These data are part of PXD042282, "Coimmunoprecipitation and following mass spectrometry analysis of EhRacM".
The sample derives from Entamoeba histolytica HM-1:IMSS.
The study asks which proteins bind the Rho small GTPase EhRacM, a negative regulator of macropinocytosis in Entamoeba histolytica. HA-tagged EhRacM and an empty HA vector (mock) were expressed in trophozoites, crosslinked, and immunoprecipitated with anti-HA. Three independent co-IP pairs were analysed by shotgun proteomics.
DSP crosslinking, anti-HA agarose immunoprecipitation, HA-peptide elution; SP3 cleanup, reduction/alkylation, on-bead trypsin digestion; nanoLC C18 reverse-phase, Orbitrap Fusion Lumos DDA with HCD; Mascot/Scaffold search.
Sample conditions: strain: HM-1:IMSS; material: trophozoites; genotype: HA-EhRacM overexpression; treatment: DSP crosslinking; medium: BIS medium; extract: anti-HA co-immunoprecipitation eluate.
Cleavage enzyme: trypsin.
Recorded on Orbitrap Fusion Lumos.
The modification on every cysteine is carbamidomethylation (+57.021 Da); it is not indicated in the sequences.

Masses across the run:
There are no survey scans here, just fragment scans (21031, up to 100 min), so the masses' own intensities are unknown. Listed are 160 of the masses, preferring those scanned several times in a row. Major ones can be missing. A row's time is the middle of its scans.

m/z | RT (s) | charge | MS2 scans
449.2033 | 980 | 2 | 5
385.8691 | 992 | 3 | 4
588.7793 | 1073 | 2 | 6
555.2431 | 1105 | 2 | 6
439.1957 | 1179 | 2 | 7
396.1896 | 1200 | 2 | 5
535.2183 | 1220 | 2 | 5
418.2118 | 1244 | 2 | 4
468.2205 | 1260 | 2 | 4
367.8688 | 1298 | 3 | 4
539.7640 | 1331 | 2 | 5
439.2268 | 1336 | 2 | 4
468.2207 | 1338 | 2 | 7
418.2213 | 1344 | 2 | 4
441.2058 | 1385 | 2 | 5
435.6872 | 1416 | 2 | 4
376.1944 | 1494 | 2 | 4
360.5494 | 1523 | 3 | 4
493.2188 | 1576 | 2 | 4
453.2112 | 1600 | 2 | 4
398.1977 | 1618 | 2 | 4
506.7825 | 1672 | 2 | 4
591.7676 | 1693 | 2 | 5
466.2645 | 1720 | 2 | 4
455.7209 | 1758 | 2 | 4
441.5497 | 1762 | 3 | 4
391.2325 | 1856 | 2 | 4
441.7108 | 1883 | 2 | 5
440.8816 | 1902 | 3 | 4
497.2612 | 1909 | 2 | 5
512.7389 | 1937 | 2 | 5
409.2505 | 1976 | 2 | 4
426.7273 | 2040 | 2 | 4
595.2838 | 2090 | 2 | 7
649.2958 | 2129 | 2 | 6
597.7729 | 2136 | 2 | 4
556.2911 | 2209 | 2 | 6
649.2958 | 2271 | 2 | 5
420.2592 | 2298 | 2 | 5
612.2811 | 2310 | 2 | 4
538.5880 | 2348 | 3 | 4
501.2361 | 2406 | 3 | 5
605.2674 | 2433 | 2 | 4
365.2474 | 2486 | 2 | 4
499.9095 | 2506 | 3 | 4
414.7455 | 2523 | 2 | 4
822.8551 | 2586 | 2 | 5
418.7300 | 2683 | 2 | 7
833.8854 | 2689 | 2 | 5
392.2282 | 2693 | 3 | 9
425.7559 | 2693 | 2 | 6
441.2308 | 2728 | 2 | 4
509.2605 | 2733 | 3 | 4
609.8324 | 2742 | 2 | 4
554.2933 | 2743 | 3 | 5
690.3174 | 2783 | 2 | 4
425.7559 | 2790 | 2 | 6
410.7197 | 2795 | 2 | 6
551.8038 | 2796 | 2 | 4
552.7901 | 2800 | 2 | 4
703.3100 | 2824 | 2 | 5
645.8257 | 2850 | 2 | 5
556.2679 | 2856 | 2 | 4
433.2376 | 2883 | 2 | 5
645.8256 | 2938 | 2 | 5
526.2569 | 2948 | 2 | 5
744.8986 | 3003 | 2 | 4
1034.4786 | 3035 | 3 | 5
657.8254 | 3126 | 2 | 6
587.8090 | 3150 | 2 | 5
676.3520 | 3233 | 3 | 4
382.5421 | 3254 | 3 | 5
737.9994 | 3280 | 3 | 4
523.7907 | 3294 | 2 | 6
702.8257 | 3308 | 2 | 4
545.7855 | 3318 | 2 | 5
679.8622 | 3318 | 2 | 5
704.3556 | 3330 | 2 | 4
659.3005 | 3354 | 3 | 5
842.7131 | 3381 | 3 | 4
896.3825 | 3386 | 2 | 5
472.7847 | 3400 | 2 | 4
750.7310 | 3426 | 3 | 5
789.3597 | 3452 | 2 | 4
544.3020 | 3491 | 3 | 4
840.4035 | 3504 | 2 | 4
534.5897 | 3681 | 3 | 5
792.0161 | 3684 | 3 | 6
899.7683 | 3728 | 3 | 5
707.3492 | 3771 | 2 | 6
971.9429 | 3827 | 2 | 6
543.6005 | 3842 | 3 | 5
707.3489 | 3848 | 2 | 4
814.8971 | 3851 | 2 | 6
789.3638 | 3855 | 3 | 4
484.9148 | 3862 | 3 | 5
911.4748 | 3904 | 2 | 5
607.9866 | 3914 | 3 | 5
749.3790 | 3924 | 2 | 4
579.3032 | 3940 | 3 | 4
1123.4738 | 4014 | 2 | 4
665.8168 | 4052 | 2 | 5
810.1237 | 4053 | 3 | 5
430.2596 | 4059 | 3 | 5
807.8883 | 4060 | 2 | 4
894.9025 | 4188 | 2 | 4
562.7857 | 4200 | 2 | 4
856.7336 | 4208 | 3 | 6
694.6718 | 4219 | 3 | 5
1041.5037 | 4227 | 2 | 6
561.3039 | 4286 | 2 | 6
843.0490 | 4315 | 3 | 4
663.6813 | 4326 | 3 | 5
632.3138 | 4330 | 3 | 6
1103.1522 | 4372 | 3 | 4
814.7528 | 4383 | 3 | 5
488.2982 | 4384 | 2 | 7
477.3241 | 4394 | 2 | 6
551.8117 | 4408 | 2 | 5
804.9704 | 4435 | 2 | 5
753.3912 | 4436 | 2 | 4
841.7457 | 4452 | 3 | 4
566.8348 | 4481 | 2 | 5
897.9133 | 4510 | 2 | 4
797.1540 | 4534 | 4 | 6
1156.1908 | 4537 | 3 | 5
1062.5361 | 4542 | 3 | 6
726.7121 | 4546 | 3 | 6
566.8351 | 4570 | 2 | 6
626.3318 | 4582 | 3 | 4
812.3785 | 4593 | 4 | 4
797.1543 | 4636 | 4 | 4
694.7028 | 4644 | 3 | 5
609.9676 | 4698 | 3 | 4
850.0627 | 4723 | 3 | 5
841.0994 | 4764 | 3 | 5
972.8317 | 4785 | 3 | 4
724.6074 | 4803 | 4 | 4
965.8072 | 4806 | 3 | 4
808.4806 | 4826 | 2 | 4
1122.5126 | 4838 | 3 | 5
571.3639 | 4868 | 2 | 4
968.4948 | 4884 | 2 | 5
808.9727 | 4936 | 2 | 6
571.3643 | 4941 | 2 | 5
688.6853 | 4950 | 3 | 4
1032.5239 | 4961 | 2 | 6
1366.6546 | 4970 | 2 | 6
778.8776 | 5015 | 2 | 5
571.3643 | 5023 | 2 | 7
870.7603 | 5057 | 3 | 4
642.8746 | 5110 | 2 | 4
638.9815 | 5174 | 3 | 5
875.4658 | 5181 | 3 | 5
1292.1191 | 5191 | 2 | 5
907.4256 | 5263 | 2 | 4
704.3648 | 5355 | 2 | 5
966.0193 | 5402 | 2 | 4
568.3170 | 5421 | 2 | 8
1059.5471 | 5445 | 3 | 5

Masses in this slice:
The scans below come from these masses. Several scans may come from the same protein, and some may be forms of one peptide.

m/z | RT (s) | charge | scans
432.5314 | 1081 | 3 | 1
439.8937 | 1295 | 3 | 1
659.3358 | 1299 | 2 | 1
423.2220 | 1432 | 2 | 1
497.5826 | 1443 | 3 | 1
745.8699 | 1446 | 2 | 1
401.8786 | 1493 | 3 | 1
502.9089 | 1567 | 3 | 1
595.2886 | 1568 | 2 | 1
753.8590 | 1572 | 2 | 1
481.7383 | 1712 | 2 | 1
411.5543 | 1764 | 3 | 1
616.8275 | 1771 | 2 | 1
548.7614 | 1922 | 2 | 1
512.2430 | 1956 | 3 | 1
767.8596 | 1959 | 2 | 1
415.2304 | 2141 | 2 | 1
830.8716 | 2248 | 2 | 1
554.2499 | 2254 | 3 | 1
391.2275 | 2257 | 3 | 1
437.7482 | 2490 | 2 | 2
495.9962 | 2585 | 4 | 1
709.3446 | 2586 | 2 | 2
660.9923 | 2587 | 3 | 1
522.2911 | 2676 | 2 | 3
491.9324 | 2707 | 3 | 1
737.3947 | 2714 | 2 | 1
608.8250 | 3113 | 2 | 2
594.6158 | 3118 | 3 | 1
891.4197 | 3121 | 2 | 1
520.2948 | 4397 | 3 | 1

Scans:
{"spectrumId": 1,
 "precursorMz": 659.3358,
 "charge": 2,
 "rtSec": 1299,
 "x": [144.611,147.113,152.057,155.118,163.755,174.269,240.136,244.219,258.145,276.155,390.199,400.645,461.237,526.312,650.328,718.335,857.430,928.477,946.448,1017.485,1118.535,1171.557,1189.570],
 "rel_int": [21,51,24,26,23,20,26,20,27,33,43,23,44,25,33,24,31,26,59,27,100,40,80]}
Sequences that fit: {"KATADLQEANEK": 0.99}
Source protein: Myosin heavy chain (EHI_110180, C4LU72)
Assigned peaks:
147.113 → y1
258.145 → y2-18
276.155 → y2
390.199 → y3
461.237 → y4
650.328 → precursor-18^2+
718.335 → y6
857.430 → b8
928.477 → b9
946.448 → y8
1017.485 → y9
1118.535 → y10
1171.557 → b11
1189.570 → y11

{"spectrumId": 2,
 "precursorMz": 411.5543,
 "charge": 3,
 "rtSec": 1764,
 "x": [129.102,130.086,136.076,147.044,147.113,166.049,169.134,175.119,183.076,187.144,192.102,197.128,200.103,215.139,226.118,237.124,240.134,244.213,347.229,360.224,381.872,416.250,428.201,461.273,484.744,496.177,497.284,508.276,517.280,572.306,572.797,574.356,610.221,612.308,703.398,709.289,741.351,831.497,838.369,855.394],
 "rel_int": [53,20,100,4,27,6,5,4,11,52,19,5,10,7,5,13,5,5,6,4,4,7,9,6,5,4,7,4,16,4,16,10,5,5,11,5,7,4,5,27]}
Sequences that fit: {"AQSDKELNSLK": 0.99}
Source protein: Myosin heavy chain (EHI_110180, C4LU72)
Assigned peaks:
129.102 → y1-18
130.086 → y1-17
147.113 → y1
183.076 → b2-17
200.103 → b2
347.229 → y3
416.250 → y7^2+
461.273 → y4
508.276 → y9-18^2+
517.280 → y9^2+
572.306 → y10-18^2+
572.797 → y10-17^2+
574.356 → y5
703.398 → y6
831.497 → y7
Apparently also in the isolation window: YTINEDHNVK, charge 3, m/z 411.54; its peaks: y3 360.224, y4 497.284, y5 612.308, y6 741.351, y7 855.394

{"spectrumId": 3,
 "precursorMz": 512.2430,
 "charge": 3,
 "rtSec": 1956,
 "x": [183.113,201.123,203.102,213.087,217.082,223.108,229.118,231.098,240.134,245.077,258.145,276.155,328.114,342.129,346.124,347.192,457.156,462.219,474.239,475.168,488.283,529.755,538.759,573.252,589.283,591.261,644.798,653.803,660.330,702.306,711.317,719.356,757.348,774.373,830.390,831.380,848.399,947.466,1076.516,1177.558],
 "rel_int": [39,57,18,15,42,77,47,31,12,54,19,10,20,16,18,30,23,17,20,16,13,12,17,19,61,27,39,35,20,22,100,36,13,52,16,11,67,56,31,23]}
Sequences that fit: {"LDETEVEKEDAEK": 0.99}
Source protein: Myosin heavy chain (EHI_110180, C4LU72)
Assigned peaks:
201.123 → a2
203.102 → internal ET-28
213.087 → internal ET-18
217.082 → internal DE-28
229.118 → b2
231.098 → internal ET
245.077 → internal DE
258.145 → y2-18
276.155 → y2
328.114 → internal DET-18
346.124 → internal DET
347.192 → y3
462.219 → y4
474.239 → y8^2+
475.168 → internal DETE
529.755 → y9-18^2+
538.759 → y9^2+
573.252 → y5-18
589.283 → y10^2+
591.261 → y5
644.798 → y11-18^2+
653.803 → y11^2+
702.306 → y12-18^2+
711.317 → y12^2+
719.356 → y6
830.390 → y7-18
831.380 → y7-17
848.399 → y7
947.466 → y8
1076.516 → y9
1177.558 → y10

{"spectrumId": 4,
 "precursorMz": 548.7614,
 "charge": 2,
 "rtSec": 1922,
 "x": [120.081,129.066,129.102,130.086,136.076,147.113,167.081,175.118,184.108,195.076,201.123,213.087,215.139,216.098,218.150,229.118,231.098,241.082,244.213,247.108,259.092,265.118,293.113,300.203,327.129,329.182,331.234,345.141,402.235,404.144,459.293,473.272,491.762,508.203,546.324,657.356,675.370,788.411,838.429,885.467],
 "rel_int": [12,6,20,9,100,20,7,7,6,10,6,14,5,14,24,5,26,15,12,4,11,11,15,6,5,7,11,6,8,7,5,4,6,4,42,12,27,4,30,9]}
Sequences that fit: {"EEYESQIAK": 0.99}
Source protein: Myosin heavy chain (EHI_110180, C4LU72)
Assigned peaks:
129.102 → y1-18
130.086 → y1-17
136.076 → imm(Y)
147.113 → y1
201.123 → y2-17
216.098 → internal SQ
218.150 → y2
231.098 → a2
241.082 → b2-18
259.092 → b2
265.118 → internal EY-28
293.113 → internal EY
327.129 → internal ESQ-18
329.182 → y6-18^2+
331.234 → y3
345.141 → internal ESQ
404.144 → b3-18
459.293 → y4
508.203 → internal YESQ
546.324 → y5
657.356 → y6-18
675.370 → y6
838.429 → y7
Apparently also in the isolation window: NPPLSDAPGTK, charge 2, m/z 548.79; its peaks: y4 402.235, y5 473.272, y8 788.411, y9 885.467

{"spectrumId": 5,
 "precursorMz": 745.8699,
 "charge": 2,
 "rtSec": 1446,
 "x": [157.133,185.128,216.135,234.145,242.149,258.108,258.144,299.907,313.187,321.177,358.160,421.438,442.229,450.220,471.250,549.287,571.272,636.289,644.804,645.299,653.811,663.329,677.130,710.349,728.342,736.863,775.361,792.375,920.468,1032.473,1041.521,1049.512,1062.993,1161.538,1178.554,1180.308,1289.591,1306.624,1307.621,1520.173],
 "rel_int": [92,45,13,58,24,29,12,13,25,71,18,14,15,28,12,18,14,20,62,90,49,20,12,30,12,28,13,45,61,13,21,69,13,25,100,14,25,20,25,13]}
Sequences that fit: {"ALQEEKENVESSK": 0.99}
Source protein: Myosin heavy chain (EHI_110180, C4LU72)
Assigned peaks:
157.133 → a2
185.128 → b2
216.135 → y2-18
234.145 → y2
242.149 → internal LQ
258.108 → internal QE
258.144 → internal EK
313.187 → b3
321.177 → y3
442.229 → b4
450.220 → y4
549.287 → y5
571.272 → b5
644.804 → y11-18^2+
645.299 → y11-17^2+
653.811 → y11^2+
663.329 → y6
710.349 → y12^2+
736.863 → precursor-18^2+
792.375 → y7
920.468 → y8
1041.521 → b9
1049.512 → y9
1178.554 → y10
1289.591 → y11-17

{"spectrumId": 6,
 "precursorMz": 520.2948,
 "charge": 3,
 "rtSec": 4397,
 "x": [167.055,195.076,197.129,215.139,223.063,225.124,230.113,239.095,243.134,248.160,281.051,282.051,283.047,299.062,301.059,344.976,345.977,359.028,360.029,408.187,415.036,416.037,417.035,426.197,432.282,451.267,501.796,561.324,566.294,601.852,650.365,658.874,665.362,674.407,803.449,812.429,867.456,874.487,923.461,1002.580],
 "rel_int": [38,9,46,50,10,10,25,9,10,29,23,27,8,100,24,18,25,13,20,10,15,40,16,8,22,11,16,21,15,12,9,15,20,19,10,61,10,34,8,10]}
Sequences that fit: {"ELNSLKAELEALTK": 0.99}
Source protein: Myosin heavy chain (EHI_110180, C4LU72)
Assigned peaks:
215.139 → a2
225.124 → b2-18
243.134 → b2
248.160 → y2
426.197 → b4-18
432.282 → y4
501.796 → y9^2+
561.324 → y5
601.852 → y11^2+
650.365 → y12-17^2+
658.874 → y12^2+
674.407 → y6
803.449 → y7
867.456 → b8-18
874.487 → y8
1002.580 → y9

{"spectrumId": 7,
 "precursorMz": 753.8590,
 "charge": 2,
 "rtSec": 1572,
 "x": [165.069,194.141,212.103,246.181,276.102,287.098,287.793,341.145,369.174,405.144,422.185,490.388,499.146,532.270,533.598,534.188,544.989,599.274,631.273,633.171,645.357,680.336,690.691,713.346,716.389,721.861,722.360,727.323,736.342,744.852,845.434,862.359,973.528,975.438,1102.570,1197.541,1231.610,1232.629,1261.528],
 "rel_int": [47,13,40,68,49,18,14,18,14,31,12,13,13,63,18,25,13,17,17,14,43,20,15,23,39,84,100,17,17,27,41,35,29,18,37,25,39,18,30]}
Sequences that fit: {"M[+15.9949]QEEKEAIGNDVK": 0.99}
Source protein: Myosin heavy chain (EHI_110180, C4LU72)
Assigned peaks:
212.103 → b2-64
246.181 → y2
276.102 → b2
287.098 → internal GND
341.145 → b3-64
405.144 → b3
532.270 → y5
534.188 → b4
631.273 → b11^2+
645.357 → y6
680.336 → y12^2+
716.389 → y7
721.861 → precursor-64^2+
722.360 → precursor-64^2+ isotope
727.323 → b6-64
744.852 → precursor-18^2+
845.434 → y8
862.359 → b7
973.528 → y9
975.438 → b8
1102.570 → y10
1197.541 → b11-64
1231.610 → y11
1261.528 → b11

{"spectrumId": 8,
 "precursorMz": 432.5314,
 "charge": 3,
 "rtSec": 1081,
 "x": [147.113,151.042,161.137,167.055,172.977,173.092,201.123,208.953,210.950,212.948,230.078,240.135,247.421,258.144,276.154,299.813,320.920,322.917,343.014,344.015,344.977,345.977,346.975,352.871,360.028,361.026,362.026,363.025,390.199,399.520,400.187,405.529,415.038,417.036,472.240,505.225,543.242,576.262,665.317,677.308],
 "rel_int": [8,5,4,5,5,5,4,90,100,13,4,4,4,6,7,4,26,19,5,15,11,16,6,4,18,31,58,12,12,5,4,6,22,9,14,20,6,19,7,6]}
Sequences that fit: {"KLDDM[+15.9949]TADNEK": 0.90}
Source protein: Myosin heavy chain (EHI_110180, C4LU72)
Assigned peaks:
147.113 → y1
258.144 → y2-18
276.154 → y2
390.199 → y3
472.240 → b4
505.225 → y4
576.262 → y5
677.308 → y6

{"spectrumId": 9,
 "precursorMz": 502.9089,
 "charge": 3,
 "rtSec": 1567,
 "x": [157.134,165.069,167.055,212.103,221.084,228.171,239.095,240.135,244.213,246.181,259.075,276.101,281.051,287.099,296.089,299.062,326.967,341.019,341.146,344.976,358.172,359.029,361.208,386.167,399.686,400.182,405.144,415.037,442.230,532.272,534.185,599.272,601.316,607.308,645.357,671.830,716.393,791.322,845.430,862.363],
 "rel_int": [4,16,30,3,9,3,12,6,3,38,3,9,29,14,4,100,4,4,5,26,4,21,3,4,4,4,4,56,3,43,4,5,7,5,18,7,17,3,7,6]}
The same neutral mass as scan 7, at another charge and at about the same time. Shared peaks include scan 7's b3, b4, b7, y2, y5, y6, y7 and y8.
Sequences that fit: {"M[+15.9949]QEEKEAIGNDVK": 0.99}
Source protein: Myosin heavy chain (EHI_110180, C4LU72)
Assigned peaks:
212.103 → b2-64
228.171 → y2-18
246.181 → y2
259.075 → b2-17
276.101 → b2
287.099 → internal GND
341.146 → b3-64
361.208 → y3
386.167 → internal GNDV
400.182 → internal IGND
405.144 → b3
532.272 → y5
534.185 → b4
607.308 → y11-18^2+
645.357 → y6
671.830 → y12-17^2+
716.393 → y7
791.322 → b6
845.430 → y8
862.363 → b7

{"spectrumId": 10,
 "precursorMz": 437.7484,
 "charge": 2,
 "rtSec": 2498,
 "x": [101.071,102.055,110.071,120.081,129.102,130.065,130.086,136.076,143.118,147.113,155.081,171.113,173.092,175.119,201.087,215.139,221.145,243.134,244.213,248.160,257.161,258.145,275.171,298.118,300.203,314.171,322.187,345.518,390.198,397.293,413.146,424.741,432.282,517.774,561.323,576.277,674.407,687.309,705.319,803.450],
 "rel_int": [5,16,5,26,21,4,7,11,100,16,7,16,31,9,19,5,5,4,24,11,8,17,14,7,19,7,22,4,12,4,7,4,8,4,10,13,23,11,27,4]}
Compared with scan 6, the neutral mass is about 684.38 Da lighter. The peaks in common include scan 6's y2, y4, y5, y6 and y7.
Sequences that fit: {"AELEALTK": 0.99}
Source protein: Myosin heavy chain (EHI_110180, C4LU72)
Assigned peaks:
102.055 → imm(E)
129.102 → y1-18
130.086 → y1-17
147.113 → y1
173.092 → a2
201.087 → b2
248.160 → y2
314.171 → b3
432.282 → y4
561.323 → y5
674.407 → y6
803.450 → y7

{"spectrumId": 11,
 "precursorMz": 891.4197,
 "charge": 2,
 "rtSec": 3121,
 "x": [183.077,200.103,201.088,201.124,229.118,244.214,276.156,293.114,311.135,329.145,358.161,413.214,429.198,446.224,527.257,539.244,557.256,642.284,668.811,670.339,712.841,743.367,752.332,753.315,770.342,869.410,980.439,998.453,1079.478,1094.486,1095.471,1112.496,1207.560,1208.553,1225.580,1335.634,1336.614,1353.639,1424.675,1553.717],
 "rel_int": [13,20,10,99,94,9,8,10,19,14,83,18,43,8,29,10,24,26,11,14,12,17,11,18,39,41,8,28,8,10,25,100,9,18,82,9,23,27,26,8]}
Sequences that fit: {"DLEAQLNEVQDNHEK": 0.99}
Source protein: Myosin heavy chain (EHI_110180, C4LU72)
Assigned peaks:
183.077 → internal EA-18
200.103 → internal AQ
201.088 → internal EA
201.124 → a2
229.118 → b2
276.156 → y2
311.135 → internal EAQ-18
329.145 → internal EAQ
358.161 → b3
413.214 → y3
429.198 → b4
527.257 → y4
539.244 → b5-18
557.256 → b5
642.284 → y5
668.811 → y11-17^2+
670.339 → b6
712.841 → y12^2+
752.332 → y6-18
753.315 → y6-17
770.342 → y6
869.410 → y7
980.439 → y8-18
998.453 → y8
1094.486 → y9-18
1095.471 → y9-17
1112.496 → y9
1207.560 → y10-18
1208.553 → y10-17
1225.580 → y10
1335.634 → y11-18
1336.614 → y11-17
1353.639 → y11
1424.675 → y12
1553.717 → y13

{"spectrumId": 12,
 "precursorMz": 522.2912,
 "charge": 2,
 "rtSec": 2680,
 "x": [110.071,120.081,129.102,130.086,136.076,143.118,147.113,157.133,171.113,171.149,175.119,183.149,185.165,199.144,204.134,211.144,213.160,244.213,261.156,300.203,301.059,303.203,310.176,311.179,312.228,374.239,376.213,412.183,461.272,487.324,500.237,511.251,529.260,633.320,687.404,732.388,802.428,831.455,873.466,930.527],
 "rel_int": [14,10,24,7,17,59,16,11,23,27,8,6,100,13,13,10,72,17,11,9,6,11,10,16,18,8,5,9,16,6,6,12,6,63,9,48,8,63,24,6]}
Sequences that fit: {"AVADAELLNK": 0.99}
Source protein: Myosin heavy chain (EHI_110180, C4LU72)
Assigned peaks:
129.102 → y1-18
130.086 → y1-17
143.118 → a2
147.113 → y1
171.113 → b2
261.156 → y2
374.239 → y3
487.324 → y4
687.404 → y6
802.428 → y7
873.466 → y8

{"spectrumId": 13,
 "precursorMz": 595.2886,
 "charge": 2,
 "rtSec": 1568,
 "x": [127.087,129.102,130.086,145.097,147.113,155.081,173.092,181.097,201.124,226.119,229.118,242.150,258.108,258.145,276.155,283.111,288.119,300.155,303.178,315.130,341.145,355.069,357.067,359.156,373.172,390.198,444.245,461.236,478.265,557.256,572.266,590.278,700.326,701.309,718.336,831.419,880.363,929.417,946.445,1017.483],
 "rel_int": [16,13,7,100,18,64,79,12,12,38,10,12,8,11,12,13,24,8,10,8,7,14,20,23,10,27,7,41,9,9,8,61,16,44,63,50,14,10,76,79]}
Relative to scan 1, this peptide measures about 128.09 Da lighter. The peaks in common include scan 1's y1, y2, y3, y4, y6, y8 and y9.
Sequences that fit: {"ATADLQEANEK": 0.99}
Source protein: Myosin heavy chain (EHI_110180, C4LU72)
Assigned peaks:
129.102 → y1-18
130.086 → y1-17
145.097 → a2
147.113 → y1
155.081 → b2-18
173.092 → b2
201.124 → internal DL-28
226.119 → b3-18
229.118 → internal DL
242.150 → internal LQ
258.108 → internal QE
258.145 → y2-18
276.155 → y2
288.119 → internal TAD
300.155 → internal ADL
315.130 → internal EAN
341.145 → b4-18
359.156 → b4
373.172 → y3-17
390.198 → y3
461.236 → y4
572.266 → y5-18
590.278 → y5
700.326 → y6-18
701.309 → y6-17
718.336 → y6
831.419 → y7
929.417 → y8-17
946.445 → y8
1017.483 → y9

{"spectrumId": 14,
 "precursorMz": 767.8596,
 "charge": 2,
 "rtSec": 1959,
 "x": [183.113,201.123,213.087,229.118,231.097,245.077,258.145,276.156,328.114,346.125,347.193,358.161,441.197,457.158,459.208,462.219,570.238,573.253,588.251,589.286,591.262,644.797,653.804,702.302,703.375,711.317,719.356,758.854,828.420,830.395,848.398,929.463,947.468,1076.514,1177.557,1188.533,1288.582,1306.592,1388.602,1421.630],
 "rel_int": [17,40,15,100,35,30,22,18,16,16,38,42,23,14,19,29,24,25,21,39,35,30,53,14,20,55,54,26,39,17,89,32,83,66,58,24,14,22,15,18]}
Same neutral mass as scan 3, at another charge and at about the same time. Recurring here: scan 3's y6, y7, y8, y9, y10, y10^2+, y11^2+ and y12^2+.
Sequences that fit: {"LDETEVEKEDAEK": 0.99}
Source protein: Myosin heavy chain (EHI_110180, C4LU72)
Assigned peaks:
201.123 → a2
213.087 → internal ET-18
229.118 → b2
231.097 → internal ET
245.077 → internal DE
258.145 → y2-18
276.156 → y2
328.114 → internal DET-18
346.125 → internal DET
347.193 → y3
358.161 → b3
441.197 → b4-18
459.208 → b4
462.219 → y4
570.238 → b5-18
573.253 → y5-18
588.251 → b5
589.286 → y10^2+
591.262 → y5
644.797 → y11-18^2+
653.804 → y11^2+
711.317 → y12^2+
719.356 → y6
758.854 → precursor-18^2+
830.395 → y7-18
848.398 → y7
929.463 → y8-18
947.468 → y8
1076.514 → y9
1177.557 → y10
1188.533 → b10
1288.582 → y11-18
1306.592 → y11
1388.602 → b12
1421.630 → y12

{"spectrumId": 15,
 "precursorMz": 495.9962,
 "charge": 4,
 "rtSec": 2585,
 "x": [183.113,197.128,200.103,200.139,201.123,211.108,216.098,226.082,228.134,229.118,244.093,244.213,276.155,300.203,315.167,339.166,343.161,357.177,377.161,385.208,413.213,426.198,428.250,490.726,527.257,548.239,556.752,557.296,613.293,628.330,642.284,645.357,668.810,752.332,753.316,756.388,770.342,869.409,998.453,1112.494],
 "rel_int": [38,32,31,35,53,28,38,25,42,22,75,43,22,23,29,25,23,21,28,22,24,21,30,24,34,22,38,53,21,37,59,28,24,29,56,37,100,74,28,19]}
Relative to scan 11, the neutral mass is about 199.13 Da heavier. The peaks in common include that scan's y2, y3, y4, y5, y6, y7, y8 and y9. Shifted by that mass: scan 11's b2 to 428.250 (b4 here), b3 to 557.296 (b5 here), b4 to 628.330 (b6 here), b5 to 756.388 (b7 here).
Sequences that fit: {"AKDLEAQLNEVQDNHEK": 0.99}
Source protein: Myosin heavy chain (EHI_110180, C4LU72)
Assigned peaks:
183.113 → b2-17
200.103 → internal AQ
200.139 → b2
201.123 → internal DL-28
216.098 → internal NE-28
226.082 → internal NE-18
228.134 → internal LN
229.118 → internal DL
244.093 → internal NE
276.155 → y2
315.167 → b3
339.166 → internal LNE-18
343.161 → internal NEV
357.177 → internal LNE
377.161 → y6-17^2+
413.213 → y3
428.250 → b4
490.726 → y8-18^2+
527.257 → y4
548.239 → y9-17^2+
556.752 → y9^2+
557.296 → b5
613.293 → y10^2+
628.330 → b6
642.284 → y5
668.810 → y11-17^2+
752.332 → y6-18
753.316 → y6-17
756.388 → b7
770.342 → y6
869.409 → y7
998.453 → y8
1112.494 → y9

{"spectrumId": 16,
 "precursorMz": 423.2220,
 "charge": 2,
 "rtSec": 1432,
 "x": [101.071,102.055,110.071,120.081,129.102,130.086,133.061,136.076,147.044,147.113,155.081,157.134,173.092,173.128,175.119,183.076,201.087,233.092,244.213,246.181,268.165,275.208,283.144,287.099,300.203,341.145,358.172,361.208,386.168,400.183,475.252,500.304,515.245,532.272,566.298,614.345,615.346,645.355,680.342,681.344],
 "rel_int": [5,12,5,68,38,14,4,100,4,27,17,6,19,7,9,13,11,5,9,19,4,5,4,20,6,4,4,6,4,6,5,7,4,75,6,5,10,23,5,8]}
Relative to scan 7, this peptide measures about 661.27 Da lighter. The peaks in common include scan 7's y2, y5 and y6. Moved by the same mass: scan 7's b7 to 201.087 (b2 here).
Sequences that fit: {"EAIGNDVK": 0.99}
Source protein: Myosin heavy chain (EHI_110180, C4LU72)
Assigned peaks:
102.055 → a1
129.102 → y1-18
130.086 → y1-17
147.113 → y1
173.092 → a2
183.076 → b2-18
201.087 → b2
246.181 → y2
287.099 → internal GND
361.208 → y3
386.168 → internal GNDV
400.183 → internal IGND
475.252 → y4
515.245 → y5-17
532.272 → y5
645.355 → y6

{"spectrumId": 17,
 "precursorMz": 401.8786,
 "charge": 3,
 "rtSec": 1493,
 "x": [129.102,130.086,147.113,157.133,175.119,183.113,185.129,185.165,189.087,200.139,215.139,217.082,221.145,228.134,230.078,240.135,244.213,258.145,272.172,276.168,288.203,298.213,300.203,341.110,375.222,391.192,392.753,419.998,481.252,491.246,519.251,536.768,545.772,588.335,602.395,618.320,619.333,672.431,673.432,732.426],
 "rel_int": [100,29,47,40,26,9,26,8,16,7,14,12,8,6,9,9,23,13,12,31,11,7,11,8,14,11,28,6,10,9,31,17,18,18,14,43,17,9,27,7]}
Sequences that fit: {"LEDNLKDTQK": 0.99}
Source protein: Myosin heavy chain (EHI_110180, C4LU72)
Assigned peaks:
129.102 → y1-18
130.086 → y1-17
147.113 → y1
215.139 → a2
258.145 → y2-17
481.252 → y8^2+
491.246 → y4
536.768 → y9-18^2+
545.772 → y9^2+
732.426 → y6

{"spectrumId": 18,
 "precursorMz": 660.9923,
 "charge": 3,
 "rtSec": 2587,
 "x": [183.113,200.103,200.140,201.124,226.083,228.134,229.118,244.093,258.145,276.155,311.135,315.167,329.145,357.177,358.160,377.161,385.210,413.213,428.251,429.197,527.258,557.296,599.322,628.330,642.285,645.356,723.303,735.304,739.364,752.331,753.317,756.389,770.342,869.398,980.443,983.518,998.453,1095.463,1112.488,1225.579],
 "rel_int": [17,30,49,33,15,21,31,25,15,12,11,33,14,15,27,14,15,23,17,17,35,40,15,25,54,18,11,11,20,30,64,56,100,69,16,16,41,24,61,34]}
Same neutral mass as scan 15, in a different charge state and at about the same time. The peaks in common include scan 15's b7, y2, y3, y4, y5, y6, y8 and y9.
Sequences that fit: {"AKDLEAQLNEVQDNHEK": 0.99}
Source protein: Myosin heavy chain (EHI_110180, C4LU72)
Assigned peaks:
183.113 → b2-17
200.103 → internal AQ
200.140 → b2
201.124 → internal DL-28
226.083 → internal NE-18
228.134 → internal LN
229.118 → internal DL
244.093 → internal NE
258.145 → y2-18
276.155 → y2
311.135 → internal EAQ-18
315.167 → b3
329.145 → internal EAQ
357.177 → internal LNE
358.160 → internal DLE
377.161 → y6-17^2+
413.213 → y3
428.251 → b4
429.197 → internal DLEA
527.258 → y4
557.296 → b5
628.330 → b6
642.285 → y5
739.364 → b7-17
752.331 → y6-18
753.317 → y6-17
756.389 → b7
770.342 → y6
980.443 → y8-18
983.518 → b9
998.453 → y8
1095.463 → y9-17
1112.488 → y9
1225.579 → y10

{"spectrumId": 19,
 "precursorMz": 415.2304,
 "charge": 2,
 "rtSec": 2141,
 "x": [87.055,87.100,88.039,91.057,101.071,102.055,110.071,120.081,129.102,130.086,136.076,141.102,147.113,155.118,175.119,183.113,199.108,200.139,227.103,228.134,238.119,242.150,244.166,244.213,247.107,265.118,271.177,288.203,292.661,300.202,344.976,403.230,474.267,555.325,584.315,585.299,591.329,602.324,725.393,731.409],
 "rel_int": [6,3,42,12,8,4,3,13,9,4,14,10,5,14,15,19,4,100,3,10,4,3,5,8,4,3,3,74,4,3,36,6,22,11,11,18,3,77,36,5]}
Sequences that fit: {"NIQADLR": 0.99}
Source protein: Myosin heavy chain (EHI_110180, C4LU72)
Assigned peaks:
87.055 → a1
88.039 → imm(D)
101.071 → imm(Q)
175.119 → y1
200.139 → a2
228.134 → b2
242.150 → internal IQ
271.177 → y2-17
288.203 → y2
292.661 → y5-18^2+
403.230 → y3
474.267 → y4
584.315 → y5-18
585.299 → y5-17
602.324 → y5

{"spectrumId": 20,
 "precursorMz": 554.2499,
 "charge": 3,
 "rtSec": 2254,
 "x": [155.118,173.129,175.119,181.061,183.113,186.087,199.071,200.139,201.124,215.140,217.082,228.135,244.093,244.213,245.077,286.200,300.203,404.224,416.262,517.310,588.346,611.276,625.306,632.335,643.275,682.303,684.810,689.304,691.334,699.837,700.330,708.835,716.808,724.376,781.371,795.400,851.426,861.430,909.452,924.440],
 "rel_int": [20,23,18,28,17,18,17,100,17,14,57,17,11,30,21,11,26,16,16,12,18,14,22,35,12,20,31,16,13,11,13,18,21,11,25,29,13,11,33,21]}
Sequences that fit: {"DEENTYKVENYEK": 0.90}
Source protein: Myosin heavy chain (EHI_110180, C4LU72)
Assigned peaks:
217.082 → a2
245.077 → b2
682.303 → y5
708.835 → y11^2+
781.371 → y6

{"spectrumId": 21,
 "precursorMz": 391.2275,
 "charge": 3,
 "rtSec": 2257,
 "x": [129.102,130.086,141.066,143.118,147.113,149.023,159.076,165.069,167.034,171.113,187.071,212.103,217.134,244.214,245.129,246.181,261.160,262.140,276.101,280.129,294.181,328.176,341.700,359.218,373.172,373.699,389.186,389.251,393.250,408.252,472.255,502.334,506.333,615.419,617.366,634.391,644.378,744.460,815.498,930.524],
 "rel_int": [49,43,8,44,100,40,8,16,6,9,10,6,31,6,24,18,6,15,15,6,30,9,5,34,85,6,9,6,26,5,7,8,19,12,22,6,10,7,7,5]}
Relative to scan 12, this peptide measures about 128.09 Da heavier. The peaks in common include that scan's b2 and y1. Moved by the same mass: that scan's y2 to 389.251 (y3 here), y3 to 502.334 (y4 here), y4 to 615.419 (y5 here), y6 to 815.498 (y7 here), y7 to 930.524 (y8 here).
Sequences that fit: {"AVADAELLNKK": 0.99}
Source protein: Myosin heavy chain (EHI_110180, C4LU72)
Assigned peaks:
129.102 → y1-18
130.086 → y1-17
143.118 → a2
147.113 → y1
171.113 → b2
389.251 → y3
408.252 → y7^2+
502.334 → y4
615.419 → y5
744.460 → y6
815.498 → y7
930.524 → y8

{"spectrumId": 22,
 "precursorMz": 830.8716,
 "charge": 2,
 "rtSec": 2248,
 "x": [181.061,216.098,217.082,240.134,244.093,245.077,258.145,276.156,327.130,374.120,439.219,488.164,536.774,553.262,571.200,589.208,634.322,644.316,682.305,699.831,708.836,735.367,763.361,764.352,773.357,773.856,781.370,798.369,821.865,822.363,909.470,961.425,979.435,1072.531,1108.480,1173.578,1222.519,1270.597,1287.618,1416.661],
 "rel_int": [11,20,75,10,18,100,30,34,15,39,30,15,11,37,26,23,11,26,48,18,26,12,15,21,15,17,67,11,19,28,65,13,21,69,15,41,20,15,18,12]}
The same neutral mass as scan 20, at another charge and at about the same time. Shared peaks include scan 20's b2, y5, y6 and y11^2+.
Sequences that fit: {"DEENTYKVENYEK": 0.99}
Source protein: Myosin heavy chain (EHI_110180, C4LU72)
Assigned peaks:
216.098 → internal NT
217.082 → a2
244.093 → internal EN
245.077 → b2
258.145 → y2-18
276.156 → y2
374.120 → b3
439.219 → y3
488.164 → b4
536.774 → y8^2+
553.262 → y4
571.200 → b5-18
589.208 → b5
644.316 → y10^2+
682.305 → y5
699.831 → y11-18^2+
708.836 → y11^2+
763.361 → y6-18
764.352 → y6-17
773.357 → y12^2+
773.856 → y12^2+ isotope
781.370 → y6
821.865 → precursor-18^2+
822.363 → precursor-17^2+
909.470 → y7
961.425 → b8-18
979.435 → b8
1072.531 → y8
1108.480 → b9
1173.578 → y9
1222.519 → b10
1270.597 → y10-17
1287.618 → y10
1416.661 → y11

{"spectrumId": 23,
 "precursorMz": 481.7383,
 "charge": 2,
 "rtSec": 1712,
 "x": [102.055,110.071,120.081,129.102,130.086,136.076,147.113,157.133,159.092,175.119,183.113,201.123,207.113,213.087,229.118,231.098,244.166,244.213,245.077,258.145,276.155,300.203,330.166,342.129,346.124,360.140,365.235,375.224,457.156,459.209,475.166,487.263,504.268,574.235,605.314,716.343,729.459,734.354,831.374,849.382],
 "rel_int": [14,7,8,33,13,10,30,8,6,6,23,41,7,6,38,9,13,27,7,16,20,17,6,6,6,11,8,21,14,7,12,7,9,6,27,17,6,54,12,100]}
Relative to scan 14, this peptide measures about 572.24 Da lighter. Shared peaks include scan 14's b2, b4 and y2. Shifted by that mass: scan 14's y6 to 147.113 (y1 here), y8 to 375.224 (y3 here), y9 to 504.268 (y4 here), y10 to 605.314 (y5 here), y11 to 734.354 (y6 here).
Sequences that fit: {"LDETEVEK": 0.99}
Source protein: Myosin heavy chain (EHI_110180, C4LU72)
Assigned peaks:
102.055 → imm(E)
129.102 → y1-18
130.086 → y1-17
147.113 → y1
201.123 → a2
213.087 → internal ET-18
229.118 → b2
231.098 → internal ET
245.077 → internal DE
258.145 → y2-18
276.155 → y2
330.166 → a3
342.129 → internal ETE-18
346.124 → internal DET
360.140 → internal ETE
375.224 → y3
459.209 → b4
475.166 → internal DETE
504.268 → y4
605.314 → y5
716.343 → y6-18
734.354 → y6
831.374 → y7-18
849.382 → y7

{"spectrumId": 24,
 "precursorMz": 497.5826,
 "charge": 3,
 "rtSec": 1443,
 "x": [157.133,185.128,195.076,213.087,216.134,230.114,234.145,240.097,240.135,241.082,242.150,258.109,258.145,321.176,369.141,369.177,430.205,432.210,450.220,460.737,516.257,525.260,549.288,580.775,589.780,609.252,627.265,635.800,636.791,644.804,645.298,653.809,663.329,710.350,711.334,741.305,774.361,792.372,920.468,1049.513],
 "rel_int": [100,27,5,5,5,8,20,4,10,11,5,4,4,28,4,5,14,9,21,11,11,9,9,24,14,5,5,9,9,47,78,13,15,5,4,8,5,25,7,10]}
Same neutral mass as scan 5, in a different charge state and at about the same time. The peaks in common include that scan's y4, y5, y6, y7, y8, y9, y11^2+ and y12^2+.
Sequences that fit: {"ALQEEKENVESSK": 0.99}
Source protein: Myosin heavy chain (EHI_110180, C4LU72)
Assigned peaks:
157.133 → a2
185.128 → b2
216.134 → y2-18
230.114 → internal QE-28
234.145 → y2
240.097 → internal QE-18
240.135 → internal EK-18
242.150 → internal LQ
258.109 → internal QE
258.145 → internal EK
321.176 → y3
432.210 → y4-18
450.220 → y4
460.737 → y8^2+
516.257 → y9-18^2+
525.260 → y9^2+
549.288 → y5
580.775 → y10-18^2+
589.780 → y10^2+
644.804 → y11-18^2+
645.298 → y11-17^2+
653.809 → y11^2+
663.329 → y6
710.350 → y12^2+
774.361 → y7-18
792.372 → y7
920.468 → y8
1049.513 → y9

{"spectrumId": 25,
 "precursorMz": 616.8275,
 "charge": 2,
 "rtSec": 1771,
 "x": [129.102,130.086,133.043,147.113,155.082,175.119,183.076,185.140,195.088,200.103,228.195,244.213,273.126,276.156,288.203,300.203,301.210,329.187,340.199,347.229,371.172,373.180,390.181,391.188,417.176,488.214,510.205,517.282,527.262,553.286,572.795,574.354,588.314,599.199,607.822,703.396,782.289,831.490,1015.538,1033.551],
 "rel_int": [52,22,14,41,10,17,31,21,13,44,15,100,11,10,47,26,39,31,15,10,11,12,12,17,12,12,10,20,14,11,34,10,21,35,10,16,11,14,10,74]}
The same neutral mass as scan 2, at another charge and at about the same time. Shared peaks include scan 2's b2, y1, y3, y5, y6, y7 and y9^2+.
Sequences that fit: {"AQSDKELNSLK": 0.99}
Source protein: Myosin heavy chain (EHI_110180, C4LU72)
Assigned peaks:
129.102 → y1-18
130.086 → y1-17
147.113 → y1
183.076 → b2-17
200.103 → b2
347.229 → y3
517.282 → y9^2+
572.795 → y10-17^2+
574.354 → y5
607.822 → precursor-18^2+
703.396 → y6
831.490 → y7
1015.538 → y9-18
1033.551 → y9

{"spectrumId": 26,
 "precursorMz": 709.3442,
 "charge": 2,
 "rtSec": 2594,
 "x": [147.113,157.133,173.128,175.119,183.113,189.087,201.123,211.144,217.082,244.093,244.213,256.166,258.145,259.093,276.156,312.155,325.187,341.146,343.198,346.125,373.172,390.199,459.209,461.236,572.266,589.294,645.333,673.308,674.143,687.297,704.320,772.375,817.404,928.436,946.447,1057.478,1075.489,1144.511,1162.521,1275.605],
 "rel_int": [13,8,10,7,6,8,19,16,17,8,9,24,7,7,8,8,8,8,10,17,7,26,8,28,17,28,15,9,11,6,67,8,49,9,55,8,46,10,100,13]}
Sequences that fit: {"AALSEEIDQANEK": 0.99}
Source protein: Myosin heavy chain (EHI_110180, C4LU72)
Assigned peaks:
147.113 → y1
173.128 → internal LS-28
183.113 → internal LS-18
189.087 → internal SE-28
201.123 → internal LS
217.082 → internal SE
244.093 → internal DQ
256.166 → b3
258.145 → y2-18
259.093 → internal EE
276.156 → y2
325.187 → b4-18
343.198 → b4
346.125 → internal SEE
373.172 → y3-17
390.199 → y3
459.209 → internal LSEE
461.236 → y4
572.266 → y5-17
589.294 → y5
687.297 → y6-17
704.320 → y6
817.404 → y7
928.436 → y8-18
946.447 → y8
1057.478 → y9-18
1075.489 → y9
1144.511 → y10-18
1162.521 → y10
1275.605 → y11

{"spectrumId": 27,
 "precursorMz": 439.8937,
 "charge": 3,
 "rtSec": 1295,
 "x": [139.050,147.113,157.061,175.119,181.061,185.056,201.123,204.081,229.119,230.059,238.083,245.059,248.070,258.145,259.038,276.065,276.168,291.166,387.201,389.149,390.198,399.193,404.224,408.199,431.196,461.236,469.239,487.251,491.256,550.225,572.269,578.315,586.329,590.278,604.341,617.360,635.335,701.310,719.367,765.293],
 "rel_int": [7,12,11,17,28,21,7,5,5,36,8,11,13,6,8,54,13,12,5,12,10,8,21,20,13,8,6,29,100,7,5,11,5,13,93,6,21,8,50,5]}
Same neutral mass as scan 1, in a different charge state and at about the same time. Recurring here: that scan's y1, y3 and y4.
Sequences that fit: {"KATADLQEANEK": 0.90}
Source protein: Myosin heavy chain (EHI_110180, C4LU72)
Assigned peaks:
147.113 → y1
258.145 → y2-18
390.198 → y3
461.236 → y4
469.239 → b5-18
487.251 → b5
572.269 → y5-18
590.278 → y5
701.310 → y6-17
Apparently also in the isolation window: CDLSQTR, charge 2, m/z 440.20; its peaks: y1 175.119, b2 276.065, y2 276.168, b3 389.149, y3 404.224, y4 491.256, y5 604.341, y6 719.367

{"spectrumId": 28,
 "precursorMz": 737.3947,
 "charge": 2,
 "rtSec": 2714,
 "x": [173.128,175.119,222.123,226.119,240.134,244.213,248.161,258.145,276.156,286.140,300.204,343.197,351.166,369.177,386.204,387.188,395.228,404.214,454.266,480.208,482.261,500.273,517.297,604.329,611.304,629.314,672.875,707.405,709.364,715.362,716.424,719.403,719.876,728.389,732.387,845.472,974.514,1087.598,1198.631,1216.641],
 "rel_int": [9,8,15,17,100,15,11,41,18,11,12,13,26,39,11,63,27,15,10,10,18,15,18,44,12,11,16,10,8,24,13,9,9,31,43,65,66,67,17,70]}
Sequences that fit: {"EKELEIQSLQEK": 0.99}
Source protein: Myosin heavy chain (EHI_110180, C4LU72)
Assigned peaks:
240.134 → b2-18
258.145 → b2
276.156 → y2
369.177 → b3-18
386.204 → y3-18
387.188 → b3
404.214 → y3
482.261 → b4-18
500.273 → b4
517.297 → y4
604.329 → y5
611.304 → b5-18
629.314 → b5
672.875 → y11^2+
715.362 → y6-17
728.389 → precursor-18^2+
732.387 → y6
845.472 → y7
974.514 → y8
1087.598 → y9
1198.631 → b10
1216.641 → y10

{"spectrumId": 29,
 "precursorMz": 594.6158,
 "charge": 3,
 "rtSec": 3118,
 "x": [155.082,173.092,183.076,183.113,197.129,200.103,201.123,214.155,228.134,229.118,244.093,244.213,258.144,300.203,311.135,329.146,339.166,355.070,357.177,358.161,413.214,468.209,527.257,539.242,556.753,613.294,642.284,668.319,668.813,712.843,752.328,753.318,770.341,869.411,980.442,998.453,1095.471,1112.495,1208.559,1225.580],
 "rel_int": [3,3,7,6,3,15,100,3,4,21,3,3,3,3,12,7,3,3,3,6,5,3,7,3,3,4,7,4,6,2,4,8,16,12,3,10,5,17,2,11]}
Same neutral mass as scan 11, at another charge and at about the same time. Shared peaks include scan 11's y4, y5, y6, y7, y8, y9, y10 and y12^2+.
Sequences that fit: {"DLEAQLNEVQDNHEK": 0.99}
Source protein: Myosin heavy chain (EHI_110180, C4LU72)
Assigned peaks:
200.103 → internal AQ
201.123 → a2
228.134 → internal LN
229.118 → b2
244.093 → internal NE
258.144 → y2-18
311.135 → internal EAQ-18
329.146 → internal EAQ
339.166 → internal LNE-18
357.177 → internal LNE
358.161 → b3
413.214 → y3
527.257 → y4
539.242 → b5-18
556.753 → y9^2+
613.294 → y10^2+
642.284 → y5
668.319 → y11-18^2+
668.813 → y11-17^2+
712.843 → y12^2+
752.328 → y6-18
753.318 → y6-17
770.341 → y6
869.411 → y7
980.442 → y8-18
998.453 → y8
1095.471 → y9-17
1112.495 → y9
1208.559 → y10-17
1225.580 → y10

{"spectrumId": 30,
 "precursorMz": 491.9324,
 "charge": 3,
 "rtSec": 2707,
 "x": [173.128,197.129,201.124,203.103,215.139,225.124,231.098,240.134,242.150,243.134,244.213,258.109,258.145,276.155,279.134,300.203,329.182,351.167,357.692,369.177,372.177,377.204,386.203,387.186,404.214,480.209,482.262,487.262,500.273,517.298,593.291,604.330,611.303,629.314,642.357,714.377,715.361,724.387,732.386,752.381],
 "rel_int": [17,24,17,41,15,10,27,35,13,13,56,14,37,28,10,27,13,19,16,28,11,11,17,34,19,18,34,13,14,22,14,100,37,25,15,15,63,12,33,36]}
The same neutral mass as scan 28, at another charge and at about the same time. Shared peaks include scan 28's b3, b4, b5, y2, y3, y4, y5 and y6.
Sequences that fit: {"EKELEIQSLQEK": 0.99}
Source protein: Myosin heavy chain (EHI_110180, C4LU72)
Assigned peaks:
173.128 → internal SL-28
201.124 → internal SL
215.139 → internal EL-28
225.124 → internal EL-18
240.134 → b2-18
242.150 → internal IQ
243.134 → internal EL
258.109 → internal QE
258.145 → b2
276.155 → y2
329.182 → internal IQS
357.692 → y6-18^2+
369.177 → b3-18
372.177 → internal ELE
386.203 → y3-18
387.186 → b3
404.214 → y3
482.262 → b4-18
500.273 → b4
517.298 → y4
604.330 → y5
611.303 → b5-18
629.314 → b5
714.377 → y6-18
715.361 → y6-17
724.387 → b6-18
732.386 → y6

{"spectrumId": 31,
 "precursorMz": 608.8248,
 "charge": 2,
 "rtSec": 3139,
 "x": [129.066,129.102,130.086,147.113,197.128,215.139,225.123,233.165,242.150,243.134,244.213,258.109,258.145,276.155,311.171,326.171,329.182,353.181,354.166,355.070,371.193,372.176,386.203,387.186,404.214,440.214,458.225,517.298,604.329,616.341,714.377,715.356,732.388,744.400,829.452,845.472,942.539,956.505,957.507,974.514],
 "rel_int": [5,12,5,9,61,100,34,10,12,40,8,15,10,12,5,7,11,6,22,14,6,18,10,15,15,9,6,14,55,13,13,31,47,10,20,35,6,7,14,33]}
Relative to scan 28, the neutral mass is about 257.14 Da lighter. The peaks in common include scan 28's y2, y3, y4, y5, y6, y7 and y8. Moved by the same mass: that scan's b4 to 243.134 (b2 here), b5 to 372.176 (b3 here).
Sequences that fit: {"ELEIQSLQEK": 0.99}
Source protein: Myosin heavy chain (EHI_110180, C4LU72)
Assigned peaks:
129.102 → y1-18
130.086 → y1-17
147.113 → y1
215.139 → a2
225.123 → b2-18
242.150 → internal IQ
243.134 → b2
258.109 → internal QE
258.145 → y2-18
276.155 → y2
311.171 → internal IQS-18
329.182 → internal IQS
353.181 → internal EIQ-18
354.166 → b3-18
371.193 → internal EIQ
372.176 → b3
386.203 → y3-18
387.186 → y3-17
404.214 → y3
458.225 → internal EIQS
517.298 → y4
604.329 → y5
714.377 → y6-18
715.356 → y6-17
732.388 → y6
845.472 → y7
956.505 → y8-18
974.514 → y8

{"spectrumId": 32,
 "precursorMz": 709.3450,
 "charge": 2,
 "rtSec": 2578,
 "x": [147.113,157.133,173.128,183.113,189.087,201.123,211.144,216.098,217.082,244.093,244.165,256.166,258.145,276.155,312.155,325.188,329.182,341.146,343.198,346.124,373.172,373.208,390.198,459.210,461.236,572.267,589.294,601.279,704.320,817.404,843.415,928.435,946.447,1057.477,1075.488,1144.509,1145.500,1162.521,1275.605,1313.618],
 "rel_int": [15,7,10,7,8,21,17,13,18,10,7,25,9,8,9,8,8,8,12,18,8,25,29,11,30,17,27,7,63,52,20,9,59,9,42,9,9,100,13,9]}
The same precursor as scan 26 and at about the same time. Recurring here: scan 26's y4, y5, y6, y7, y8, y9, y10 and y11.
Sequences that fit: {"AALSEEIDQANEK": 0.99}
Source protein: Myosin heavy chain (EHI_110180, C4LU72)
Assigned peaks:
147.113 → y1
173.128 → internal LS-28
183.113 → internal LS-18
189.087 → internal SE-28
201.123 → internal LS
216.098 → internal DQ-28
217.082 → internal SE
244.093 → internal DQ
256.166 → b3
258.145 → y2-18
276.155 → y2
325.188 → b4-18
343.198 → b4
346.124 → internal SEE
373.172 → y3-17
390.198 → y3
459.210 → internal LSEE
461.236 → y4
572.267 → y5-17
589.294 → y5
601.279 → b6
704.320 → y6
817.404 → y7
928.435 → y8-18
946.447 → y8
1057.477 → y9-18
1075.488 → y9
1144.509 → y10-18
1145.500 → y10-17
1162.521 → y10
1275.605 → y11

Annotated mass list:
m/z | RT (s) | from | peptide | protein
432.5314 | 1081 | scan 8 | KLDDM[+15.9949]TADNEK | Myosin heavy chain (C4LU72)
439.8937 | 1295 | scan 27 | KATADLQEANEK | Myosin heavy chain (C4LU72)
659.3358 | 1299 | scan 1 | KATADLQEANEK | Myosin heavy chain (C4LU72)
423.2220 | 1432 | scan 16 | EAIGNDVK | Myosin heavy chain (C4LU72)
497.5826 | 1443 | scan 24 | ALQEEKENVESSK | Myosin heavy chain (C4LU72)
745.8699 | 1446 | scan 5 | ALQEEKENVESSK | Myosin heavy chain (C4LU72)
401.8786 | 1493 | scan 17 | LEDNLKDTQK | Myosin heavy chain (C4LU72)
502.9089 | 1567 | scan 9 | M[+15.9949]QEEKEAIGNDVK | Myosin heavy chain (C4LU72)
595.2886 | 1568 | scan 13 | ATADLQEANEK | Myosin heavy chain (C4LU72)
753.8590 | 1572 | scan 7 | M[+15.9949]QEEKEAIGNDVK | Myosin heavy chain (C4LU72)
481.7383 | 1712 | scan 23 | LDETEVEK | Myosin heavy chain (C4LU72)
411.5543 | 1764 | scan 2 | AQSDKELNSLK | Myosin heavy chain (C4LU72)
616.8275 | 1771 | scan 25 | AQSDKELNSLK | Myosin heavy chain (C4LU72)
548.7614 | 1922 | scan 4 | EEYESQIAK | Myosin heavy chain (C4LU72)
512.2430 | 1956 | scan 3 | LDETEVEKEDAEK | Myosin heavy chain (C4LU72)
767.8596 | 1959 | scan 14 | LDETEVEKEDAEK | Myosin heavy chain (C4LU72)
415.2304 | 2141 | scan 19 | NIQADLR | Myosin heavy chain (C4LU72)
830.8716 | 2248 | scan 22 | DEENTYKVENYEK | Myosin heavy chain (C4LU72)
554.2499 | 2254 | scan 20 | DEENTYKVENYEK | Myosin heavy chain (C4LU72)
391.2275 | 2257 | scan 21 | AVADAELLNKK | Myosin heavy chain (C4LU72)
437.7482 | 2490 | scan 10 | AELEALTK | Myosin heavy chain (C4LU72)
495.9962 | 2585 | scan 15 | AKDLEAQLNEVQDNHEK | Myosin heavy chain (C4LU72)
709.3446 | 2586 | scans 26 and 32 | AALSEEIDQANEK | Myosin heavy chain (C4LU72)
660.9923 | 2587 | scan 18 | AKDLEAQLNEVQDNHEK | Myosin heavy chain (C4LU72)
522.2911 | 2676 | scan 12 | AVADAELLNK | Myosin heavy chain (C4LU72)
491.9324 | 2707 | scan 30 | EKELEIQSLQEK | Myosin heavy chain (C4LU72)
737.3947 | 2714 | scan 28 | EKELEIQSLQEK | Myosin heavy chain (C4LU72)
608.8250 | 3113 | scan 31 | ELEIQSLQEK | Myosin heavy chain (C4LU72)
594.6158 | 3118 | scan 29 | DLEAQLNEVQDNHEK | Myosin heavy chain (C4LU72)
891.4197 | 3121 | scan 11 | DLEAQLNEVQDNHEK | Myosin heavy chain (C4LU72)
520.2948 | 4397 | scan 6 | ELNSLKAELEALTK | Myosin heavy chain (C4LU72)

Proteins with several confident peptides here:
- Scans 1, 2, 3, 4, 5, 6, 7, 8, 9, 10, 11, 12, 13, 14, 15, 16, 17, 18, 19, 20, 21, 22, 23, 24, 25, 26, 27, 28, 29, 30, 31 and 32: 22 peptides of Myosin heavy chain (EHI_110180, C4LU72). These scans cover residues 1191-1212, 1220-1244, 1255-1267, 1277-1297, 1302-1329, 1331-1349, 1366-1378, 1381-1399 and 1428-1440 of its 2151 residues.